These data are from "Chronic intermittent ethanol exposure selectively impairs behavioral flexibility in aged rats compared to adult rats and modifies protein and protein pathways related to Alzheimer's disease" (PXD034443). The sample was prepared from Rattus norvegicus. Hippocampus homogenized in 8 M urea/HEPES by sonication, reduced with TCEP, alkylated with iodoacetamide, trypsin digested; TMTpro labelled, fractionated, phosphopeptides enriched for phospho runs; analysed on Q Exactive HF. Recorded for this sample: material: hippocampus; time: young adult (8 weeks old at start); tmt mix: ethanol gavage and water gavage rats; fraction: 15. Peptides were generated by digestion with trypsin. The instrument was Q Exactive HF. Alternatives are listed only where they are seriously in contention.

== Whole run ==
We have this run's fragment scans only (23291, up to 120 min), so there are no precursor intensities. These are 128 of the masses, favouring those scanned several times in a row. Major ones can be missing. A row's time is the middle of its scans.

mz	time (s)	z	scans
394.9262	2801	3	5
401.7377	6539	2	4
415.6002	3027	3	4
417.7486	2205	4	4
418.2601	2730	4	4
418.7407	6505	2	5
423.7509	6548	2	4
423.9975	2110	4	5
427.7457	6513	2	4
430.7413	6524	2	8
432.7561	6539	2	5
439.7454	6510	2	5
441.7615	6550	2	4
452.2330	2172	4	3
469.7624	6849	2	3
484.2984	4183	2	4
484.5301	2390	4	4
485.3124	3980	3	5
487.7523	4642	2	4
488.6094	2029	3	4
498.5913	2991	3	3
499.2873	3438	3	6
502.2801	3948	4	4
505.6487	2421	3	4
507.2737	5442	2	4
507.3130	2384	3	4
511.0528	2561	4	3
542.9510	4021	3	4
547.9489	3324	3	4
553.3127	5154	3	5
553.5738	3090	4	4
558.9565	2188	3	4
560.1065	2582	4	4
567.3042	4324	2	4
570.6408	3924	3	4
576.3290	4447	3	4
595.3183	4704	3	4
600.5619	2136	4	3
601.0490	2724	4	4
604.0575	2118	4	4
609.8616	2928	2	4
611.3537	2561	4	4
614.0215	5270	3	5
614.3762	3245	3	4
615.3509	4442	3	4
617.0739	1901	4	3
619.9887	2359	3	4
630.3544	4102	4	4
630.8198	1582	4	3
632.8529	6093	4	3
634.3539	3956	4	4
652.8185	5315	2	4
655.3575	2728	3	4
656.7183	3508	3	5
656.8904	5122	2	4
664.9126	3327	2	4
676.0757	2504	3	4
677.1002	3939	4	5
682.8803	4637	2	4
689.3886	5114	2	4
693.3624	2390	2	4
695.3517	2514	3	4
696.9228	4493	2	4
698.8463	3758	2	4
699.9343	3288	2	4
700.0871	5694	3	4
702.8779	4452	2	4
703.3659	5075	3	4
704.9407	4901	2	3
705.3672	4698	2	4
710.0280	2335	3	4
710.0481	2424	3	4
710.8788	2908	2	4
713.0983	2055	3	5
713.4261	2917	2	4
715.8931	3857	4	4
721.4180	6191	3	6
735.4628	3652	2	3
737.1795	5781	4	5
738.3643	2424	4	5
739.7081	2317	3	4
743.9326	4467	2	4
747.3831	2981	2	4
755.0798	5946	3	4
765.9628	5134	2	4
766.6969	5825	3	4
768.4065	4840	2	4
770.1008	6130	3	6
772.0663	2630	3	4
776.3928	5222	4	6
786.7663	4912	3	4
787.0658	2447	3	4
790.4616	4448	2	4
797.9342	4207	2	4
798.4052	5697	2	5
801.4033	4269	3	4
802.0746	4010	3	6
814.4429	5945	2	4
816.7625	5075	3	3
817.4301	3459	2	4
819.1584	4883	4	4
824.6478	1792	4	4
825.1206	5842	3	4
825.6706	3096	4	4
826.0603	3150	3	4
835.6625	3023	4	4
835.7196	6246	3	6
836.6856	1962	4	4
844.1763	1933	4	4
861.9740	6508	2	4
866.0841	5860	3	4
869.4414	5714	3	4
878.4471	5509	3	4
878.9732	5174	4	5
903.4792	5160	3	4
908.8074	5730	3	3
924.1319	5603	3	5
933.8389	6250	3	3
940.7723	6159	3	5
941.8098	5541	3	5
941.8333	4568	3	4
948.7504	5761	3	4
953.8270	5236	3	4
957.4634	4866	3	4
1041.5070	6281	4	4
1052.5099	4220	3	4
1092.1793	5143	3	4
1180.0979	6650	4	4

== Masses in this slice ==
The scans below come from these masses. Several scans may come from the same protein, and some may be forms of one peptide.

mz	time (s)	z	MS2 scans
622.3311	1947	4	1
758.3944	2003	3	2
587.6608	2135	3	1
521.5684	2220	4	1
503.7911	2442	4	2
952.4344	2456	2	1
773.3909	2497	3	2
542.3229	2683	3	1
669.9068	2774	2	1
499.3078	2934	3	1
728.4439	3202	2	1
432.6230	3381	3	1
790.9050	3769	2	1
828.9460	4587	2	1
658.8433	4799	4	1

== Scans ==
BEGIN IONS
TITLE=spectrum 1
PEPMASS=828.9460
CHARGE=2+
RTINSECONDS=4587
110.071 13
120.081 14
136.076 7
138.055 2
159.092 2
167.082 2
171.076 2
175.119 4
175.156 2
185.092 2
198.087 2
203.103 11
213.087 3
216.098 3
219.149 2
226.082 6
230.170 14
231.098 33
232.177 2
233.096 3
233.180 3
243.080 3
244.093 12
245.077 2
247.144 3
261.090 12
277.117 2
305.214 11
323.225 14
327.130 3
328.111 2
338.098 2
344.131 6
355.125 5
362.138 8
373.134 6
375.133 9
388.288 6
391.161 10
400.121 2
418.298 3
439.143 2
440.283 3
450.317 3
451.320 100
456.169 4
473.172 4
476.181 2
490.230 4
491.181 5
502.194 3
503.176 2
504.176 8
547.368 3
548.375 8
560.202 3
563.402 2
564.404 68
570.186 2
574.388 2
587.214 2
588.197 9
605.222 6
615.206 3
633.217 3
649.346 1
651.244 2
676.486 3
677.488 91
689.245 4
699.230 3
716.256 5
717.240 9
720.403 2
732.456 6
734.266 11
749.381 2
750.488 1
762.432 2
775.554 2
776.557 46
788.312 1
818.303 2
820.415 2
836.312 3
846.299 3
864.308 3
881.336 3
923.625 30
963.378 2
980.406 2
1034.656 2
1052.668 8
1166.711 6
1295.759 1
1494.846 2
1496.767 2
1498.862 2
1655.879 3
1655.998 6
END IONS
Peak assignments:
immonium F 120.081
a2+ 203.103
b2-H2O+ 213.087
EN-CO internal 216.098
FV-CO internal 219.149
EN-H2O internal 226.082
b2+ 231.098
EM-CO internal 233.096
EM-H2O internal 243.080
EN internal 244.093
FV internal 247.144
EM internal 261.090
EF internal 277.117
intact tag 305.214
b3-H2O+ 344.131
ENE-H2O internal 355.125
b3+ 362.138
ENE internal 373.134
MEN internal 375.133
NEF internal 391.161
y1+ 451.320
b4-H2O+ 473.172
NEFV internal 490.230
b4+ 491.181
EMEN internal 504.176
y2+ 564.404
b5-H2O+ 587.214
b5-NH3+ 588.197
b5+ 605.222
y3+ 677.488
b6-H2O+ 716.256
b6-NH3+ 717.240
b6+ 734.266
y4+ 776.557
b7-NH3+ 864.308
b7+ 881.336
y5+ 923.625
b8-NH3+ 963.378
b8+ 980.406
y6-H2O+ 1034.656
y6+ 1052.668
y7+ 1166.711
y8+ 1295.759
Peptide: TEMENEFVLIK(tmtpro) (firm, 99%)
Source protein: Keratin, type II cytoskeletal 8 (Krt8, Q10758) (or a close relative)

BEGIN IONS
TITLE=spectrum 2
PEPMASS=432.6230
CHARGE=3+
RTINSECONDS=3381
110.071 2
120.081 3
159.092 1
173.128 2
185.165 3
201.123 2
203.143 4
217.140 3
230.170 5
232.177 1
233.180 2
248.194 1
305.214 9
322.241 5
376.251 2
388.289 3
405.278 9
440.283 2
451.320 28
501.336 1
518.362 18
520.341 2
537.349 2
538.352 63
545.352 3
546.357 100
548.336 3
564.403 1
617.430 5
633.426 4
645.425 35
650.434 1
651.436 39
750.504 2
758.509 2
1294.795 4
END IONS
Peak assignments:
LS-CO internal 173.128
LS internal 201.123
intact tag 305.214
a2+ 405.278
y1+ 451.320
a3+ 518.362
y2-H2O+ 520.341
y2+ 538.352
b3+ 546.357
a4+ 617.430
y3-H2O+ 633.426
b4+ 645.425
y3+ 651.436
y4+ 750.504
b5+ 758.509
Peptide: (tmtpro)-GAIVLSK(tmtpro) (firm, 98%)
Source protein: Myocilin (Myoc, Q9R1J4)

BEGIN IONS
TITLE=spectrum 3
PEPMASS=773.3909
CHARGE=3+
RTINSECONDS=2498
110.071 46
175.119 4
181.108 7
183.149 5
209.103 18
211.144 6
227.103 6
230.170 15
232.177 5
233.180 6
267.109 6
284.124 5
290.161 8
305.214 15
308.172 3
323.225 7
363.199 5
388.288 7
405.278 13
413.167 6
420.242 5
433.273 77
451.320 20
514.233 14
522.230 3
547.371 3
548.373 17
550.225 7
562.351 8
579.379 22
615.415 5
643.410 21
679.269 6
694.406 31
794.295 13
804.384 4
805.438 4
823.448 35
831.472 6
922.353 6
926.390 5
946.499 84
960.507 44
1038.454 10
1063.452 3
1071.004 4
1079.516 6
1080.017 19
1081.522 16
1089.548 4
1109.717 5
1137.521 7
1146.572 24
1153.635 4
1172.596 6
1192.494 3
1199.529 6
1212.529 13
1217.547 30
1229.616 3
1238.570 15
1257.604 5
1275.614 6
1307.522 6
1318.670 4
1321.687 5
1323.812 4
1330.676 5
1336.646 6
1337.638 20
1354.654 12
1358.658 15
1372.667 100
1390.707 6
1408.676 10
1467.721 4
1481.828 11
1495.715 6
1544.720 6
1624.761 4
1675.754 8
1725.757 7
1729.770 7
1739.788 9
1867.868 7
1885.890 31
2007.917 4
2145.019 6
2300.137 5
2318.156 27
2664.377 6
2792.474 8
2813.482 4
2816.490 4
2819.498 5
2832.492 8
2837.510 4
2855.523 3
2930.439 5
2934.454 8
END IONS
Peak assignments:
immonium H 110.071
PL-CO internal 183.149
PL internal 211.144
PE internal 227.103
EH internal 267.109
PEG internal 284.124
intact tag 305.214
a1+ 405.278
PEGE internal 413.167
b1+ 433.273
y1+ 451.320
PLMGD internal 514.233
PEGEH internal 550.225
y2-NH3+ 562.351
y2+ 579.379
a3+ 615.415
b3+ 643.410
PEGEHE internal 679.269
y3+ 694.406
y4-H2O+ 805.438
y4+ 823.448
b5+ 831.472
b6+ 946.499
y5+ 960.507
y6+ 1089.548
y7+ 1146.572
b8+ 1172.596
b9+ 1229.616
y8-H2O+ 1257.604
y8+ 1275.614
y9-H2O+ 1354.654
b10+ 1358.658
y9+ 1372.667
a11+ 1467.721
b11+ 1495.715
y11+ 1544.720
b12+ 1624.761
y12+ 1675.754
b13+ 1739.788
y14+ 1885.890
p+ 2318.156
Peptide: (tmtpro)-QPLMGDPEGEHEDQK(tmtpro) (firm, 99%)
Source protein: RCG29987 (Lrtm2, A6IL81)

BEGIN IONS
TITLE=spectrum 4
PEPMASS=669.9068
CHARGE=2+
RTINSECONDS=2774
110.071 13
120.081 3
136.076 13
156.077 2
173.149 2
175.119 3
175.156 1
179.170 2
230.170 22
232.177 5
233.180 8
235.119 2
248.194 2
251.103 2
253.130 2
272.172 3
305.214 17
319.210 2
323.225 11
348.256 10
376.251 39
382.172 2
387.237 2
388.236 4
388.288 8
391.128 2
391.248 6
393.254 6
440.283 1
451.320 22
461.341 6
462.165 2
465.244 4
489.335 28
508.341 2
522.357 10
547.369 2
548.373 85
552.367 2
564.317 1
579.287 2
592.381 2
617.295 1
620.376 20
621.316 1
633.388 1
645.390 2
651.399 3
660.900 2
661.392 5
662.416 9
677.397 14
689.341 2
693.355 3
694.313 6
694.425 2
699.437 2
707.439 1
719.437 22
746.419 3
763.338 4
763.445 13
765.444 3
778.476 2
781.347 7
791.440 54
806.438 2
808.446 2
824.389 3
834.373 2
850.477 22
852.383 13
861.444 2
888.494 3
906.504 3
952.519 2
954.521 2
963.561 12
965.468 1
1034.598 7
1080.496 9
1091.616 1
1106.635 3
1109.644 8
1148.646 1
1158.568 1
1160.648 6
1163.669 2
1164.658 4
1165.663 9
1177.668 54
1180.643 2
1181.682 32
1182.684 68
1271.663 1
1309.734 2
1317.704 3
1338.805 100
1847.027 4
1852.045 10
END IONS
Peak assignments:
intact tag 305.214
a1+ 348.256
b1+ 376.251
y1+ 451.320
a2+ 461.341
b2+ 489.335
y2+ 548.373
a3+ 592.381
b3+ 620.376
y3-NH3+ 645.390
p-H2O++ 660.900
p-NH3++ 661.392
y3+ 662.416
b4+ 677.397
y4+ 719.437
a5+ 763.445
b5+ 791.440
y5+ 850.477
b6+ 888.494
y6+ 963.561
p+ 1338.805
Peptide: (tmtpro)-AIMGNPK(tmtpro) (firm, 99%)
Source protein: Hemoglobin subunit beta-1 (Hbb, P02091) (or a close relative)

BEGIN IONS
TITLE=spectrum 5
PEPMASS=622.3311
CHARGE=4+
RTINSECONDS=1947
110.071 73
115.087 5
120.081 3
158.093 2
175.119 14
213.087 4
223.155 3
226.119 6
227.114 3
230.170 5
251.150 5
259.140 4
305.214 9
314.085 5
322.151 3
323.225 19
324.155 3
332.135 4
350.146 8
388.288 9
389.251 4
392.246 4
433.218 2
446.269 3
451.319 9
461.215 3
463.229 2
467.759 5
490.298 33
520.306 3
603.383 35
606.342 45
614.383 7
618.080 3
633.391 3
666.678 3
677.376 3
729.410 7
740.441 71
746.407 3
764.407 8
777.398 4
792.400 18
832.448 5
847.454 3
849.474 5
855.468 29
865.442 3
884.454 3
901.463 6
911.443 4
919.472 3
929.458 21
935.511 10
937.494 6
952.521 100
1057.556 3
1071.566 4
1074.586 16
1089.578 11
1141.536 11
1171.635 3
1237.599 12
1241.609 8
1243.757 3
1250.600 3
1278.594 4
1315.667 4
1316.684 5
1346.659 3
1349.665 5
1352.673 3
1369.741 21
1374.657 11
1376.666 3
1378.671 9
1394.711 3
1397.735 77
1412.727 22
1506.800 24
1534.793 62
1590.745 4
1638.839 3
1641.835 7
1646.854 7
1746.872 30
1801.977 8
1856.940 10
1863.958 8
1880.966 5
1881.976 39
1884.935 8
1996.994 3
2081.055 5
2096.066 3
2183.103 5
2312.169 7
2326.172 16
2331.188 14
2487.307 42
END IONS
Peak assignments:
immonium H 110.071
y1-NH3+ 158.093
y1+ 175.119
PD internal 213.087
HL-CO internal 223.155
PQ internal 226.119
HL internal 251.150
y2-NH3+ 259.140
intact tag 305.214
PPE internal 324.155
HPD internal 350.146
y3+ 389.251
b1+ 392.246
PPEH internal 461.215
PDHL internal 463.229
y8-H2O++ 467.759
y4+ 490.298
y5+ 603.383
b3+ 606.342
p-NH3++++ 618.080
y6+ 740.441
b5-NH3+ 832.448
b5+ 849.474
y7+ 855.468
y8+ 952.521
b7-NH3+ 1057.556
y9-H2O+ 1071.566
b7+ 1074.586
y9+ 1089.578
b8+ 1171.635
y11+ 1315.667
a10+ 1369.741
y12-H2O+ 1394.711
b10+ 1397.735
y12+ 1412.727
a11+ 1506.800
b11+ 1534.793
b13+ 1746.872
y16-NH3+ 1863.958
y16+ 1880.966
Peptide: (tmtpro)-SVDSRPQPPEHPDHLTITR (firm, 99%)
Source protein: Centrosomal protein 170 (Cep170, A0A0G2K315)

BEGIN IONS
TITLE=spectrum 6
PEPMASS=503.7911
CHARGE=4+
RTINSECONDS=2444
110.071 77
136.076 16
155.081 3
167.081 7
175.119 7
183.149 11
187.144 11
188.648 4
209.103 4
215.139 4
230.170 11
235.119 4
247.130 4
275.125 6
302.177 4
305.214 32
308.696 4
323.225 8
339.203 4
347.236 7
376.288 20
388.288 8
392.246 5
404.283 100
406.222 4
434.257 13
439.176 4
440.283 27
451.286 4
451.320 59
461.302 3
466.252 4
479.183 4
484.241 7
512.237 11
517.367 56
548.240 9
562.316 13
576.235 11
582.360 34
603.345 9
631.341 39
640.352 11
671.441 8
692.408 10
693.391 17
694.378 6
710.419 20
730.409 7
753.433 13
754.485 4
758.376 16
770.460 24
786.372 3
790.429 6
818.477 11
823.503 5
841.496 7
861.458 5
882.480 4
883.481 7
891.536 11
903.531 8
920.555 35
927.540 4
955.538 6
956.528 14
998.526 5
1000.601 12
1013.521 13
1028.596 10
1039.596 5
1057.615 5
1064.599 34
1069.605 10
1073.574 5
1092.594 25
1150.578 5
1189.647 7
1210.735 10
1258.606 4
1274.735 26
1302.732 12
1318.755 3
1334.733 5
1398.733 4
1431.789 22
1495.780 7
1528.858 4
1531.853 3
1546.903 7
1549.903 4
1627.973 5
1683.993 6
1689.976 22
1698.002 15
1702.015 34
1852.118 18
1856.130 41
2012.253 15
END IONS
Peak assignments:
immonium H 110.071
intact tag 305.214
PIQ internal 339.203
a1+ 376.288
b1+ 404.283
PGM(ox)H internal 439.176
y1+ 451.320
GM(ox)HH internal 479.183
b2+ 517.367
PGM(ox)HH internal 576.235
y2+ 582.360
b4+ 671.441
y3-H2O+ 692.408
y3-NH3+ 693.391
y3+ 710.419
b5+ 818.477
y4+ 823.503
b6-CH4SO+ 891.536
y5-NH3+ 903.531
y5+ 920.555
a6+ 927.540
b6+ 955.538
b7-CH4SO+ 1028.596
y6+ 1057.615
a7+ 1064.599
b7+ 1092.594
b8+ 1189.647
a9+ 1274.735
b9+ 1302.732
y9-CH4SO+ 1334.733
y9+ 1398.733
y10-CH4SO+ 1431.789
y10+ 1495.780
Peptide: (tmtpro)-VLPGM(ox)HHPIQMK(tmtpro) (good, 95%)
Source protein: CUGBP Elav-like family member 1 (Celf1, Q4QQT3)

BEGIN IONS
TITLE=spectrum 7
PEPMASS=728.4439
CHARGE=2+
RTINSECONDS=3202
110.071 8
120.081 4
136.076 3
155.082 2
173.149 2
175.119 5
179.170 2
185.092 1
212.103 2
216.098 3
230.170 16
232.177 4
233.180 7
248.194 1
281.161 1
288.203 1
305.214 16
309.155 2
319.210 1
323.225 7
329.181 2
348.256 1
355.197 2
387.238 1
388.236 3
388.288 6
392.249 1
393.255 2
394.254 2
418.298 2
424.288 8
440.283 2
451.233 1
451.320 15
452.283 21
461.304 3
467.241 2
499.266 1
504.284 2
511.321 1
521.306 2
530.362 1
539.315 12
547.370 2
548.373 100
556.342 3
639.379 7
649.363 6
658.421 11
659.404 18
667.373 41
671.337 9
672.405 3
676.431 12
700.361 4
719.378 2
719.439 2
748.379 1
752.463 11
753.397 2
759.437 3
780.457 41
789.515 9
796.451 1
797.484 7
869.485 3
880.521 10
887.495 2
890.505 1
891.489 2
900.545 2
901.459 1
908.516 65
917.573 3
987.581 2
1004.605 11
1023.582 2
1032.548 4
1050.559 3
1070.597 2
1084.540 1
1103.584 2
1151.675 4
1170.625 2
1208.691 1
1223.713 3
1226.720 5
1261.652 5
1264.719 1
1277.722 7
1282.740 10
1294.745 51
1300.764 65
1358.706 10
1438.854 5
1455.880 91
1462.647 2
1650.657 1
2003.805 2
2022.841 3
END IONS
Peak assignments:
immonium F 120.081
SQ internal 216.098
intact tag 305.214
SQI internal 329.181
a1+ 424.288
y1+ 451.320
b1+ 452.283
a2+ 511.321
b2-H2O+ 521.306
y2-H2O+ 530.362
b2+ 539.315
y2+ 548.373
a3+ 639.379
b3-H2O+ 649.363
y3-H2O+ 658.421
y3-NH3+ 659.404
b3+ 667.373
y3+ 676.431
p-H2O++ 719.439
a4+ 752.463
b4+ 780.457
y4+ 789.515
a5+ 880.521
b5-H2O+ 890.505
b5-NH3+ 891.489
y5-NH3+ 900.545
b5+ 908.516
y5+ 917.573
y6-NH3+ 987.581
y6+ 1004.605
p+ 1455.880
Peptide: (tmtpro)-FSQIQPK(tmtpro) (firm, 99%)
Source protein: Acetoacetyl-CoA synthetase (Aacs, Q9JMI1)

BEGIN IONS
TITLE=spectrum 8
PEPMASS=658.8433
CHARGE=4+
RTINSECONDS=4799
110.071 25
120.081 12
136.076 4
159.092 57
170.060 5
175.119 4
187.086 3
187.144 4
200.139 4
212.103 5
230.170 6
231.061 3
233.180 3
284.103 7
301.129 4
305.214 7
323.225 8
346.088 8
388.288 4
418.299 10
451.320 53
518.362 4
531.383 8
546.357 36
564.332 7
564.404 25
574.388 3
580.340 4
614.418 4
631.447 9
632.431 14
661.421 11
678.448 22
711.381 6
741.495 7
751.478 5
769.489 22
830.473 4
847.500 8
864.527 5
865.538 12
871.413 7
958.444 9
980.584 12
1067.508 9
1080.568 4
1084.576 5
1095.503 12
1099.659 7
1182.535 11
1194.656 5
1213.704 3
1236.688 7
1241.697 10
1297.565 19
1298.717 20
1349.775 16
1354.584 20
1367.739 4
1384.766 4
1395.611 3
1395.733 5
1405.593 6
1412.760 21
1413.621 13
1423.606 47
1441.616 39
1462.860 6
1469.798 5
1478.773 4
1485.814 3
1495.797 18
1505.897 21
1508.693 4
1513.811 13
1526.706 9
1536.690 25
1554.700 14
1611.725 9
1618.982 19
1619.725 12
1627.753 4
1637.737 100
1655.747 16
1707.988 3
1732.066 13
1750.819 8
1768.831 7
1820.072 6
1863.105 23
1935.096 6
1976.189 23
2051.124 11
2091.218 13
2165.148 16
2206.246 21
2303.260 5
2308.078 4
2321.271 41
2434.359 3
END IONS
Peak assignments:
immonium H 110.071
immonium F 120.081
immonium W 159.092
WN internal 301.129
intact tag 305.214
y1+ 451.320
y2+ 564.404
b2+ 580.340
y3-NH3+ 661.421
y3+ 678.448
b3+ 711.381
y4-NH3+ 847.500
y4+ 864.527
b4+ 871.413
b5+ 958.444
a6+ 1067.508
b6+ 1095.503
b7+ 1182.535
b8+ 1297.565
b9+ 1354.584
a10+ 1413.621
b10-H2O+ 1423.606
b10+ 1441.616
a11+ 1526.706
b11-H2O+ 1536.690
b11+ 1554.700
a12+ 1627.753
b12-H2O+ 1637.737
b12+ 1655.747
b13-H2O+ 1750.819
b13+ 1768.831
Peptide: (tmtpro)-QFMC(cam)SHSDGSLTLWNLK(tmtpro) (firm, 99%)
Source protein: Syntaxin binding protein 5L (Stxbp5l, D3ZU84)

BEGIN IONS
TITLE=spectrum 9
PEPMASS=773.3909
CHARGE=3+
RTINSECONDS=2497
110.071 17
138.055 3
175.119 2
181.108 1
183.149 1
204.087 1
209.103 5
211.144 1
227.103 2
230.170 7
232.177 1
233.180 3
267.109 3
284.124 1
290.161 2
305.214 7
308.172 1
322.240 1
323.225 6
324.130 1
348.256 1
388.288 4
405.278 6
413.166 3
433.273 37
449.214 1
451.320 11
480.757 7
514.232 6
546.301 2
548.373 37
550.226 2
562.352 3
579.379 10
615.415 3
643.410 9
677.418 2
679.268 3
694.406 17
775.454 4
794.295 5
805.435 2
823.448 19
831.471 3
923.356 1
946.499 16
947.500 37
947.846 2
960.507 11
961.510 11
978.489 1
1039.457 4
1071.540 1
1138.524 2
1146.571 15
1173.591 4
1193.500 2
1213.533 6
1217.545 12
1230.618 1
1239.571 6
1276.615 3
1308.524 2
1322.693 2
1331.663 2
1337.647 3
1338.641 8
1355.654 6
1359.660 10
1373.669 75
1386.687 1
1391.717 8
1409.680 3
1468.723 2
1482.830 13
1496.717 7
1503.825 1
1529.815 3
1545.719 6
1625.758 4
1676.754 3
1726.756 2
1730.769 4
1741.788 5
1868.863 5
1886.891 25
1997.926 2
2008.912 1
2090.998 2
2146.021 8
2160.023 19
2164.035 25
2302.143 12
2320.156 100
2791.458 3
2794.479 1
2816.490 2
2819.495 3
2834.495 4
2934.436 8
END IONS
Same precursor as scan 3 and at about the same time. Shared peaks include that scan's b5+, b6+, y1+, y2+, y3+, y4+, y5+ and y7+.
Peak assignments:
immonium H 110.071
PEG internal 284.124
intact tag 305.214
GEH internal 324.130
a1+ 405.278
PEGE internal 413.166
b1+ 433.273
y1+ 451.320
y5++ 480.757
PLMGD internal 514.232
PEGEH internal 550.226
y2-NH3+ 562.352
y2+ 579.379
a3+ 615.415
b3+ 643.410
PEGEHE internal 679.268
y3+ 694.406
y4-H2O+ 805.435
y4+ 823.448
b5+ 831.471
b6+ 946.499
y5+ 960.507
y5+ iso1 961.510
y6-H2O+ 1071.540
y7+ 1146.571
y14-NH3+ 1868.863
Peptide: (tmtpro)-QPLMGDPEGEHEDQK(tmtpro) (firm, 99%)
Source protein: RCG29987 (Lrtm2, A6IL81)

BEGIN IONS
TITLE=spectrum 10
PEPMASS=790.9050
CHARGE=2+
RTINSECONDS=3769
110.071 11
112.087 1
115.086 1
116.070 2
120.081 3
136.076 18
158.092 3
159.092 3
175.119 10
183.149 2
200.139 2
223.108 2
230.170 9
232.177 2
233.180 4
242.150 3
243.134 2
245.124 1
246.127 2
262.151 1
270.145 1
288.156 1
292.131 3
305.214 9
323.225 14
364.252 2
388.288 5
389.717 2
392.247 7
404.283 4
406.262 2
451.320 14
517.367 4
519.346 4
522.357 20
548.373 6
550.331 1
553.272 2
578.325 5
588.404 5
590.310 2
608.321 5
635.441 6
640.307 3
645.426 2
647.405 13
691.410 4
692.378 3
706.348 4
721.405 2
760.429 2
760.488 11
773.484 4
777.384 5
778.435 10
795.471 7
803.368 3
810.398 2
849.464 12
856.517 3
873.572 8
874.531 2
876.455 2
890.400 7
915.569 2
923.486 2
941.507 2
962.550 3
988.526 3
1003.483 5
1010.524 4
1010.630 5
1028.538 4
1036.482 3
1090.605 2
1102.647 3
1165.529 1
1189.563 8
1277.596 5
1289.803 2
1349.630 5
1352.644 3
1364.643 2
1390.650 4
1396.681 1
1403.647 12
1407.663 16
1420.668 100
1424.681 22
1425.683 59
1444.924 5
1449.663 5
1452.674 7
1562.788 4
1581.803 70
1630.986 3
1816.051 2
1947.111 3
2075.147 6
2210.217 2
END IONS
Peak assignments:
immonium R-NH3 112.087
immonium Y 136.076
y1-NH3+ 158.092
immonium W 159.092
y1+ 175.119
y2-NH3+ 245.124
y2+ 262.151
intact tag 305.214
a1+ 364.252
b1+ 392.247
a2+ 550.331
y4+ 553.272
b2+ 578.325
y5+ 640.307
b3+ 691.410
b4-H2O+ 760.429
b4+ 778.435
y6+ 803.368
y7+ 890.400
b5-H2O+ 923.486
b5+ 941.507
y8+ 1003.483
b6-H2O+ 1010.524
b6+ 1028.538
y9+ 1189.563
Peptide: (tmtpro)-SWLSYSYQSR (firm, 99%)
Source protein: Splicing factor 3B subunit 3 (Sf3b3, E9PT66)
Probably co-isolated: (tmtpro)-VLAGQTLDINMAGEPK(tmtpro)PNRPK(tmtpro) (4+), giving y1+ 451.320, b2+ 517.367, y2+ 548.373, b3+ 588.404, b4+ 645.426, b5+ 773.484, b6+ 874.531, y5+ 915.569, b8+ 1102.647, y7+ 1444.924, y9+ 1630.986, y12+ 1947.111

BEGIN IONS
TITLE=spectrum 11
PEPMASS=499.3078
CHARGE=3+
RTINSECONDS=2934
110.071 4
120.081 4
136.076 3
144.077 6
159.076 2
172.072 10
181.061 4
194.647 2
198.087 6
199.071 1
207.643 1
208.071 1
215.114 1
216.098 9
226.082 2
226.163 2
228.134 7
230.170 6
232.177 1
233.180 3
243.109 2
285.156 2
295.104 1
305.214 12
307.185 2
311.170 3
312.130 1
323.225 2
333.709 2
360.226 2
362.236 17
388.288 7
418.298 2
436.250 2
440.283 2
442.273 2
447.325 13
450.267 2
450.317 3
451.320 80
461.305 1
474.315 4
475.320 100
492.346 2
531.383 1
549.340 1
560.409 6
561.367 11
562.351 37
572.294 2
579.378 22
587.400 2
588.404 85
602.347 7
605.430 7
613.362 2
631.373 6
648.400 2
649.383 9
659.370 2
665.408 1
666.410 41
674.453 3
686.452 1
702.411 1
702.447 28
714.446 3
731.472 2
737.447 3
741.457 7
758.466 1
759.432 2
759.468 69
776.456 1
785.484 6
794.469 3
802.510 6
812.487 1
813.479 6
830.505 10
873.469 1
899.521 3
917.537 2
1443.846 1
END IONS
Peak assignments:
NG-CO internal 144.077
AS internal 159.076
NG internal 172.072
SQ-H2O internal 198.087
SQ internal 216.098
y1++ 226.163
LN internal 228.134
NGA internal 243.109
LNG internal 285.156
intact tag 305.214
y3++ 333.709
y4-H2O++ 360.226
b1+ 362.236
a2+ 447.325
y1+ 451.320
b2+ 475.320
a3+ 560.409
y2-H2O+ 561.367
y2-NH3+ 562.351
y2+ 579.378
b3+ 588.404
y3-H2O+ 648.400
y3-NH3+ 649.383
y3+ 666.410
a4+ 674.453
b4+ 702.447
a5+ 731.472
y4+ 737.447
b5-H2O+ 741.457
b5+ 759.468
y5-H2O+ 776.456
y5+ 794.469
a6+ 802.510
b6-H2O+ 812.487
b6-NH3+ 813.479
b6+ 830.505
b7-H2O+ 899.521
b7+ 917.537
Peptide: (tmtpro)-GLLNGASQK(tmtpro) (firm, 99%)
Source protein: Splicing factor 3B subunit 3 (Sf3b3, E9PT66)

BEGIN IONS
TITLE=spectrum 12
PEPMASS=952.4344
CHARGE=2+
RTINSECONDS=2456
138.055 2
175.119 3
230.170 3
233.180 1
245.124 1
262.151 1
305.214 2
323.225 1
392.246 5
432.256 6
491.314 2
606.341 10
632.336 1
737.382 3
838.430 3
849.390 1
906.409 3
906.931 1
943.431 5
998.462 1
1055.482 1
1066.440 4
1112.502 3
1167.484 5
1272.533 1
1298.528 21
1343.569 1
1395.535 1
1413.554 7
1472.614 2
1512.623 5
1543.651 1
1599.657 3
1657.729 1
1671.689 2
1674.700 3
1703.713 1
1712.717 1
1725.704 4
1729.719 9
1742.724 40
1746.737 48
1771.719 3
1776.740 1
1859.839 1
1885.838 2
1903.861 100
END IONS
Peak assignments: none
Peptide: unidentified

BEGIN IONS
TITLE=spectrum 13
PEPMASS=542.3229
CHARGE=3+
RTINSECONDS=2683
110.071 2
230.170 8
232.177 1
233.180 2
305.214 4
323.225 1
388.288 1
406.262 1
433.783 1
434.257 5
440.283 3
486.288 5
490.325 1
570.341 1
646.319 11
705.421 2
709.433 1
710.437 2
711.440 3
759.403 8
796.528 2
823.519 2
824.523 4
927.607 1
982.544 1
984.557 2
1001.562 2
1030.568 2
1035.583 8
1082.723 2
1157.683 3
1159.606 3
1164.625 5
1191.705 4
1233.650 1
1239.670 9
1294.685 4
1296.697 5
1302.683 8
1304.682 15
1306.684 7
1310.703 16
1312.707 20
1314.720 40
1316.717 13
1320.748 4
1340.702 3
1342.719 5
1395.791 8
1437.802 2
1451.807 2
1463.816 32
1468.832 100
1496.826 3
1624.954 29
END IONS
Peak assignments: none
Peptide: unidentified

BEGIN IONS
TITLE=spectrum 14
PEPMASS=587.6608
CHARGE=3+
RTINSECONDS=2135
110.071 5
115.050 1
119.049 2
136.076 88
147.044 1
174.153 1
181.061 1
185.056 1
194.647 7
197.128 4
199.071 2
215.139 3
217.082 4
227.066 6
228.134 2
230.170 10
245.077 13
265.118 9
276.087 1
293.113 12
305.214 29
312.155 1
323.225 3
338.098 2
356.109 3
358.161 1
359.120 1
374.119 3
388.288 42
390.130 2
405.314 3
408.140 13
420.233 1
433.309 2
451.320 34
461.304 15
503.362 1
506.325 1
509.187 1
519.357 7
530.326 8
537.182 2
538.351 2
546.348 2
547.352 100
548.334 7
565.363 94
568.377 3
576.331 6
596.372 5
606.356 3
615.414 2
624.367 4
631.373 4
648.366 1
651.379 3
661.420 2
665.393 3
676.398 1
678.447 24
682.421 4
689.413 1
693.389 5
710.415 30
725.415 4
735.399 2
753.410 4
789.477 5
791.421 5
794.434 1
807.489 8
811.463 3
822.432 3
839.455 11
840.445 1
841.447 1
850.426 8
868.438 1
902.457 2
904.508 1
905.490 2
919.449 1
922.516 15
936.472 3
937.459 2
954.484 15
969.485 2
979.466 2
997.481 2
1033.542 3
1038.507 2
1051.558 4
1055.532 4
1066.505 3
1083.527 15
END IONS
Peak assignments:
immonium Y 136.076
ED-CO internal 217.082
ED-H2O internal 227.066
IN internal 228.134
ED internal 245.077
YE-CO internal 265.118
YE internal 293.113
intact tag 305.214
EDE-H2O internal 356.109
DEI internal 358.161
EDE internal 374.119
YED-H2O internal 390.130
YED internal 408.140
b4++ 420.233
y1-H2O+ 433.309
y1+ 451.320
a2+ 519.357
b2-NH3+ 530.326
YEDE internal 537.182
b2+ 547.352
y2-NH3+ 548.334
y2+ 565.363
K(tmtpro)Y-CO internal 568.377
K(tmtpro)Y internal 596.372
y3-NH3+ 661.420
y3+ 678.447
a3+ 682.421
b3-NH3+ 693.389
b3+ 710.415
K(tmtpro)YE internal 725.415
y4-H2O+ 789.477
y4+ 807.489
a4+ 811.463
b4-NH3+ 822.432
b4+ 839.455
K(tmtpro)YED internal 840.445
y5-H2O+ 904.508
y5-NH3+ 905.490
y5+ 922.516
b5-H2O+ 936.472
b5-NH3+ 937.459
b5+ 954.484
y6-H2O+ 1033.542
y6+ 1051.558
a6+ 1055.532
b6-NH3+ 1066.505
b6+ 1083.527
Peptide: NK(tmtpro)YEDEINK(tmtpro) (firm, 99%)
Source protein: Keratin, type II cytoskeletal 8 (Krt8, Q10758) (or a close relative)

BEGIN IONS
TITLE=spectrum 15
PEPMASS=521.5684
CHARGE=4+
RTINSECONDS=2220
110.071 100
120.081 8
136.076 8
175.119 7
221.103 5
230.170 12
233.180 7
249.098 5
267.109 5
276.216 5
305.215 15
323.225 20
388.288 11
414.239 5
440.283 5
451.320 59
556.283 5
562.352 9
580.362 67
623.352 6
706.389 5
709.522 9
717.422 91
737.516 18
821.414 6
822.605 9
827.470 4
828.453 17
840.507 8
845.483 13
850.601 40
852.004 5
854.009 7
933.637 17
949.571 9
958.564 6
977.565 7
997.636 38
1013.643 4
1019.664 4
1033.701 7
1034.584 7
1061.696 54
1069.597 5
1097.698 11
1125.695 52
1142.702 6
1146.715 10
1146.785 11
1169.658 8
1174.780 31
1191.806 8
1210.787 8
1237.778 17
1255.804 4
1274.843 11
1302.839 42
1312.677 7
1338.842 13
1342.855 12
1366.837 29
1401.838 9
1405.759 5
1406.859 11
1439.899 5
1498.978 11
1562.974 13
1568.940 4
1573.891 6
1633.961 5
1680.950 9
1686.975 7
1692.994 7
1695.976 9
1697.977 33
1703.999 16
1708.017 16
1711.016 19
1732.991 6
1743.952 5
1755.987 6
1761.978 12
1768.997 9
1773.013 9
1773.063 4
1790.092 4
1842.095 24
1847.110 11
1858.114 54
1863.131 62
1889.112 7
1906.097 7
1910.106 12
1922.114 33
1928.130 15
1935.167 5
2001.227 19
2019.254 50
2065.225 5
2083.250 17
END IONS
Peak assignments:
immonium H 110.071
intact tag 305.215
y4-H2O++ 414.239
y1+ 451.320
y2-H2O+ 562.352
y2+ 580.362
a1+ 709.522
y3+ 717.422
b1+ 737.516
a2+ 822.605
y4-H2O+ 827.470
y4-NH3+ 828.453
y4+ 845.483
b2+ 850.601
b3-CH4SO+ 933.637
y5+ 958.564
b3+ 997.636
b4-CH4SO+ 1061.696
y6-NH3+ 1069.597
a4+ 1097.698
b4+ 1125.695
y7-CH4SO+ 1169.658
b5-CH4SO+ 1174.780
b6-CH4SO+ 1302.839
a6+ 1338.842
b6+ 1366.837
b7-CH4SO+ 1439.899
b8-CH4SO+ 1568.940
p+ 2083.250
Peptide: (tmtpro)-K(tmtpro)LM(ox)QLQHEK(tmtpro) (firm, 99%)
Source protein: Coiled-coil domain containing 6 (Ccdc6, D4AEK9)

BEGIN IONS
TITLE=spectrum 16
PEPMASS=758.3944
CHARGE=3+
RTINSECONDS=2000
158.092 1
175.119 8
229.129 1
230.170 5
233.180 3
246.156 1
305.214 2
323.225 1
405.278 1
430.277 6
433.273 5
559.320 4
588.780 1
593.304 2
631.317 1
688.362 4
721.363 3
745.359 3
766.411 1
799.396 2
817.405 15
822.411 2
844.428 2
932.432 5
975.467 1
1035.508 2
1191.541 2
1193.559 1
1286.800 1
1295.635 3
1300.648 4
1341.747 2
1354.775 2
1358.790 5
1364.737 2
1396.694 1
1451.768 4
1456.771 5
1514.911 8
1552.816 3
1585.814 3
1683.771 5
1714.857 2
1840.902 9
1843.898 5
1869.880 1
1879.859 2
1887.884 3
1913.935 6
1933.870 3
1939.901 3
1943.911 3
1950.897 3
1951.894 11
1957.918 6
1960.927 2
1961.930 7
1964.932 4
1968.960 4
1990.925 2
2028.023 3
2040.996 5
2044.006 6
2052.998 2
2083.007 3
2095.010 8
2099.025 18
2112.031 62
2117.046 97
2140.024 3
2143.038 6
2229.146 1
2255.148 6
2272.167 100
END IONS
Peak assignments:
y1-NH3+ 158.092
y1+ 175.119
y2-NH3+ 229.129
y2+ 246.156
intact tag 305.214
a1+ 405.278
y4+ 430.277
b1+ 433.273
y5+ 559.320
b2+ 593.304
y6+ 688.362
b3+ 721.363
y7-H2O+ 799.396
y7+ 817.405
b4+ 822.411
y8+ 932.432
b6+ 1341.747
y9+ 1364.737
y10+ 1451.768
b7+ 1456.771
y11+ 1552.816
b8+ 1585.814
b9+ 1714.857
y13+ 1840.902
b10+ 1843.898
b12+ 2028.023
Peptide: (tmtpro)-QC(cam)QTSK(tmtpro)DEEEALAR (firm, 99%)
Source protein: CWF19-like protein 1 (Cwf19l1, A6JHE9)

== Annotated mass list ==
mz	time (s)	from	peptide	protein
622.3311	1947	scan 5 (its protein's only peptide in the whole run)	(tmtpro)-SVDSRPQPPEHPDHLTITR	Cep170 (rests on one peptide)
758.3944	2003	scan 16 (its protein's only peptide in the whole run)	(tmtpro)-QC(cam)QTSK(tmtpro)DEEEALAR	Cwf19l1 (rests on one peptide)
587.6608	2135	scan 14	NK(tmtpro)YEDEINK(tmtpro)	Krt8 (or a close relative)
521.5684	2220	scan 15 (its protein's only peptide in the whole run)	(tmtpro)-K(tmtpro)LM(ox)QLQHEK(tmtpro)	Ccdc6 (rests on one peptide)
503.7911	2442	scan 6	(tmtpro)-VLPGM(ox)HHPIQMK(tmtpro)	Celf1
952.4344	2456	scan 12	unknown	-
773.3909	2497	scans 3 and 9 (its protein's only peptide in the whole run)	(tmtpro)-QPLMGDPEGEHEDQK(tmtpro)	Lrtm2 (rests on one peptide)
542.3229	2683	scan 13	unknown	-
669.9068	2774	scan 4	(tmtpro)-AIMGNPK(tmtpro)	Hbb (or a close relative)
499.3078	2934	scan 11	(tmtpro)-GLLNGASQK(tmtpro)	Sf3b3
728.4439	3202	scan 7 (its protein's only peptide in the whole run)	(tmtpro)-FSQIQPK(tmtpro)	Aacs (rests on one peptide)
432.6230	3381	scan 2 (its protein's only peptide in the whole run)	(tmtpro)-GAIVLSK(tmtpro)	Myoc (rests on one peptide)
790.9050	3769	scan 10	(tmtpro)-SWLSYSYQSR	Sf3b3
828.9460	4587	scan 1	TEMENEFVLIK(tmtpro)	Krt8 (or a close relative)
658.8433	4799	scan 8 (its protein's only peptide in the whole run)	(tmtpro)-QFMC(cam)SHSDGSLTLWNLK(tmtpro)	Stxbp5l (rests on one peptide)

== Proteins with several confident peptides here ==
- Scans 1 and 14: 2 peptides of Keratin, type II cytoskeletal 8 (Krt8, Q10758). These scans cover residues 177-185 and 187-197 of its 483 residues. 1 of the peptides could also come from a close relative.
- Scans 10 and 11: 2 peptides of Splicing factor 3B subunit 3 (Sf3b3, E9PT66). These scans cover residues 719-728 and 1080-1088 of its 1217 residues.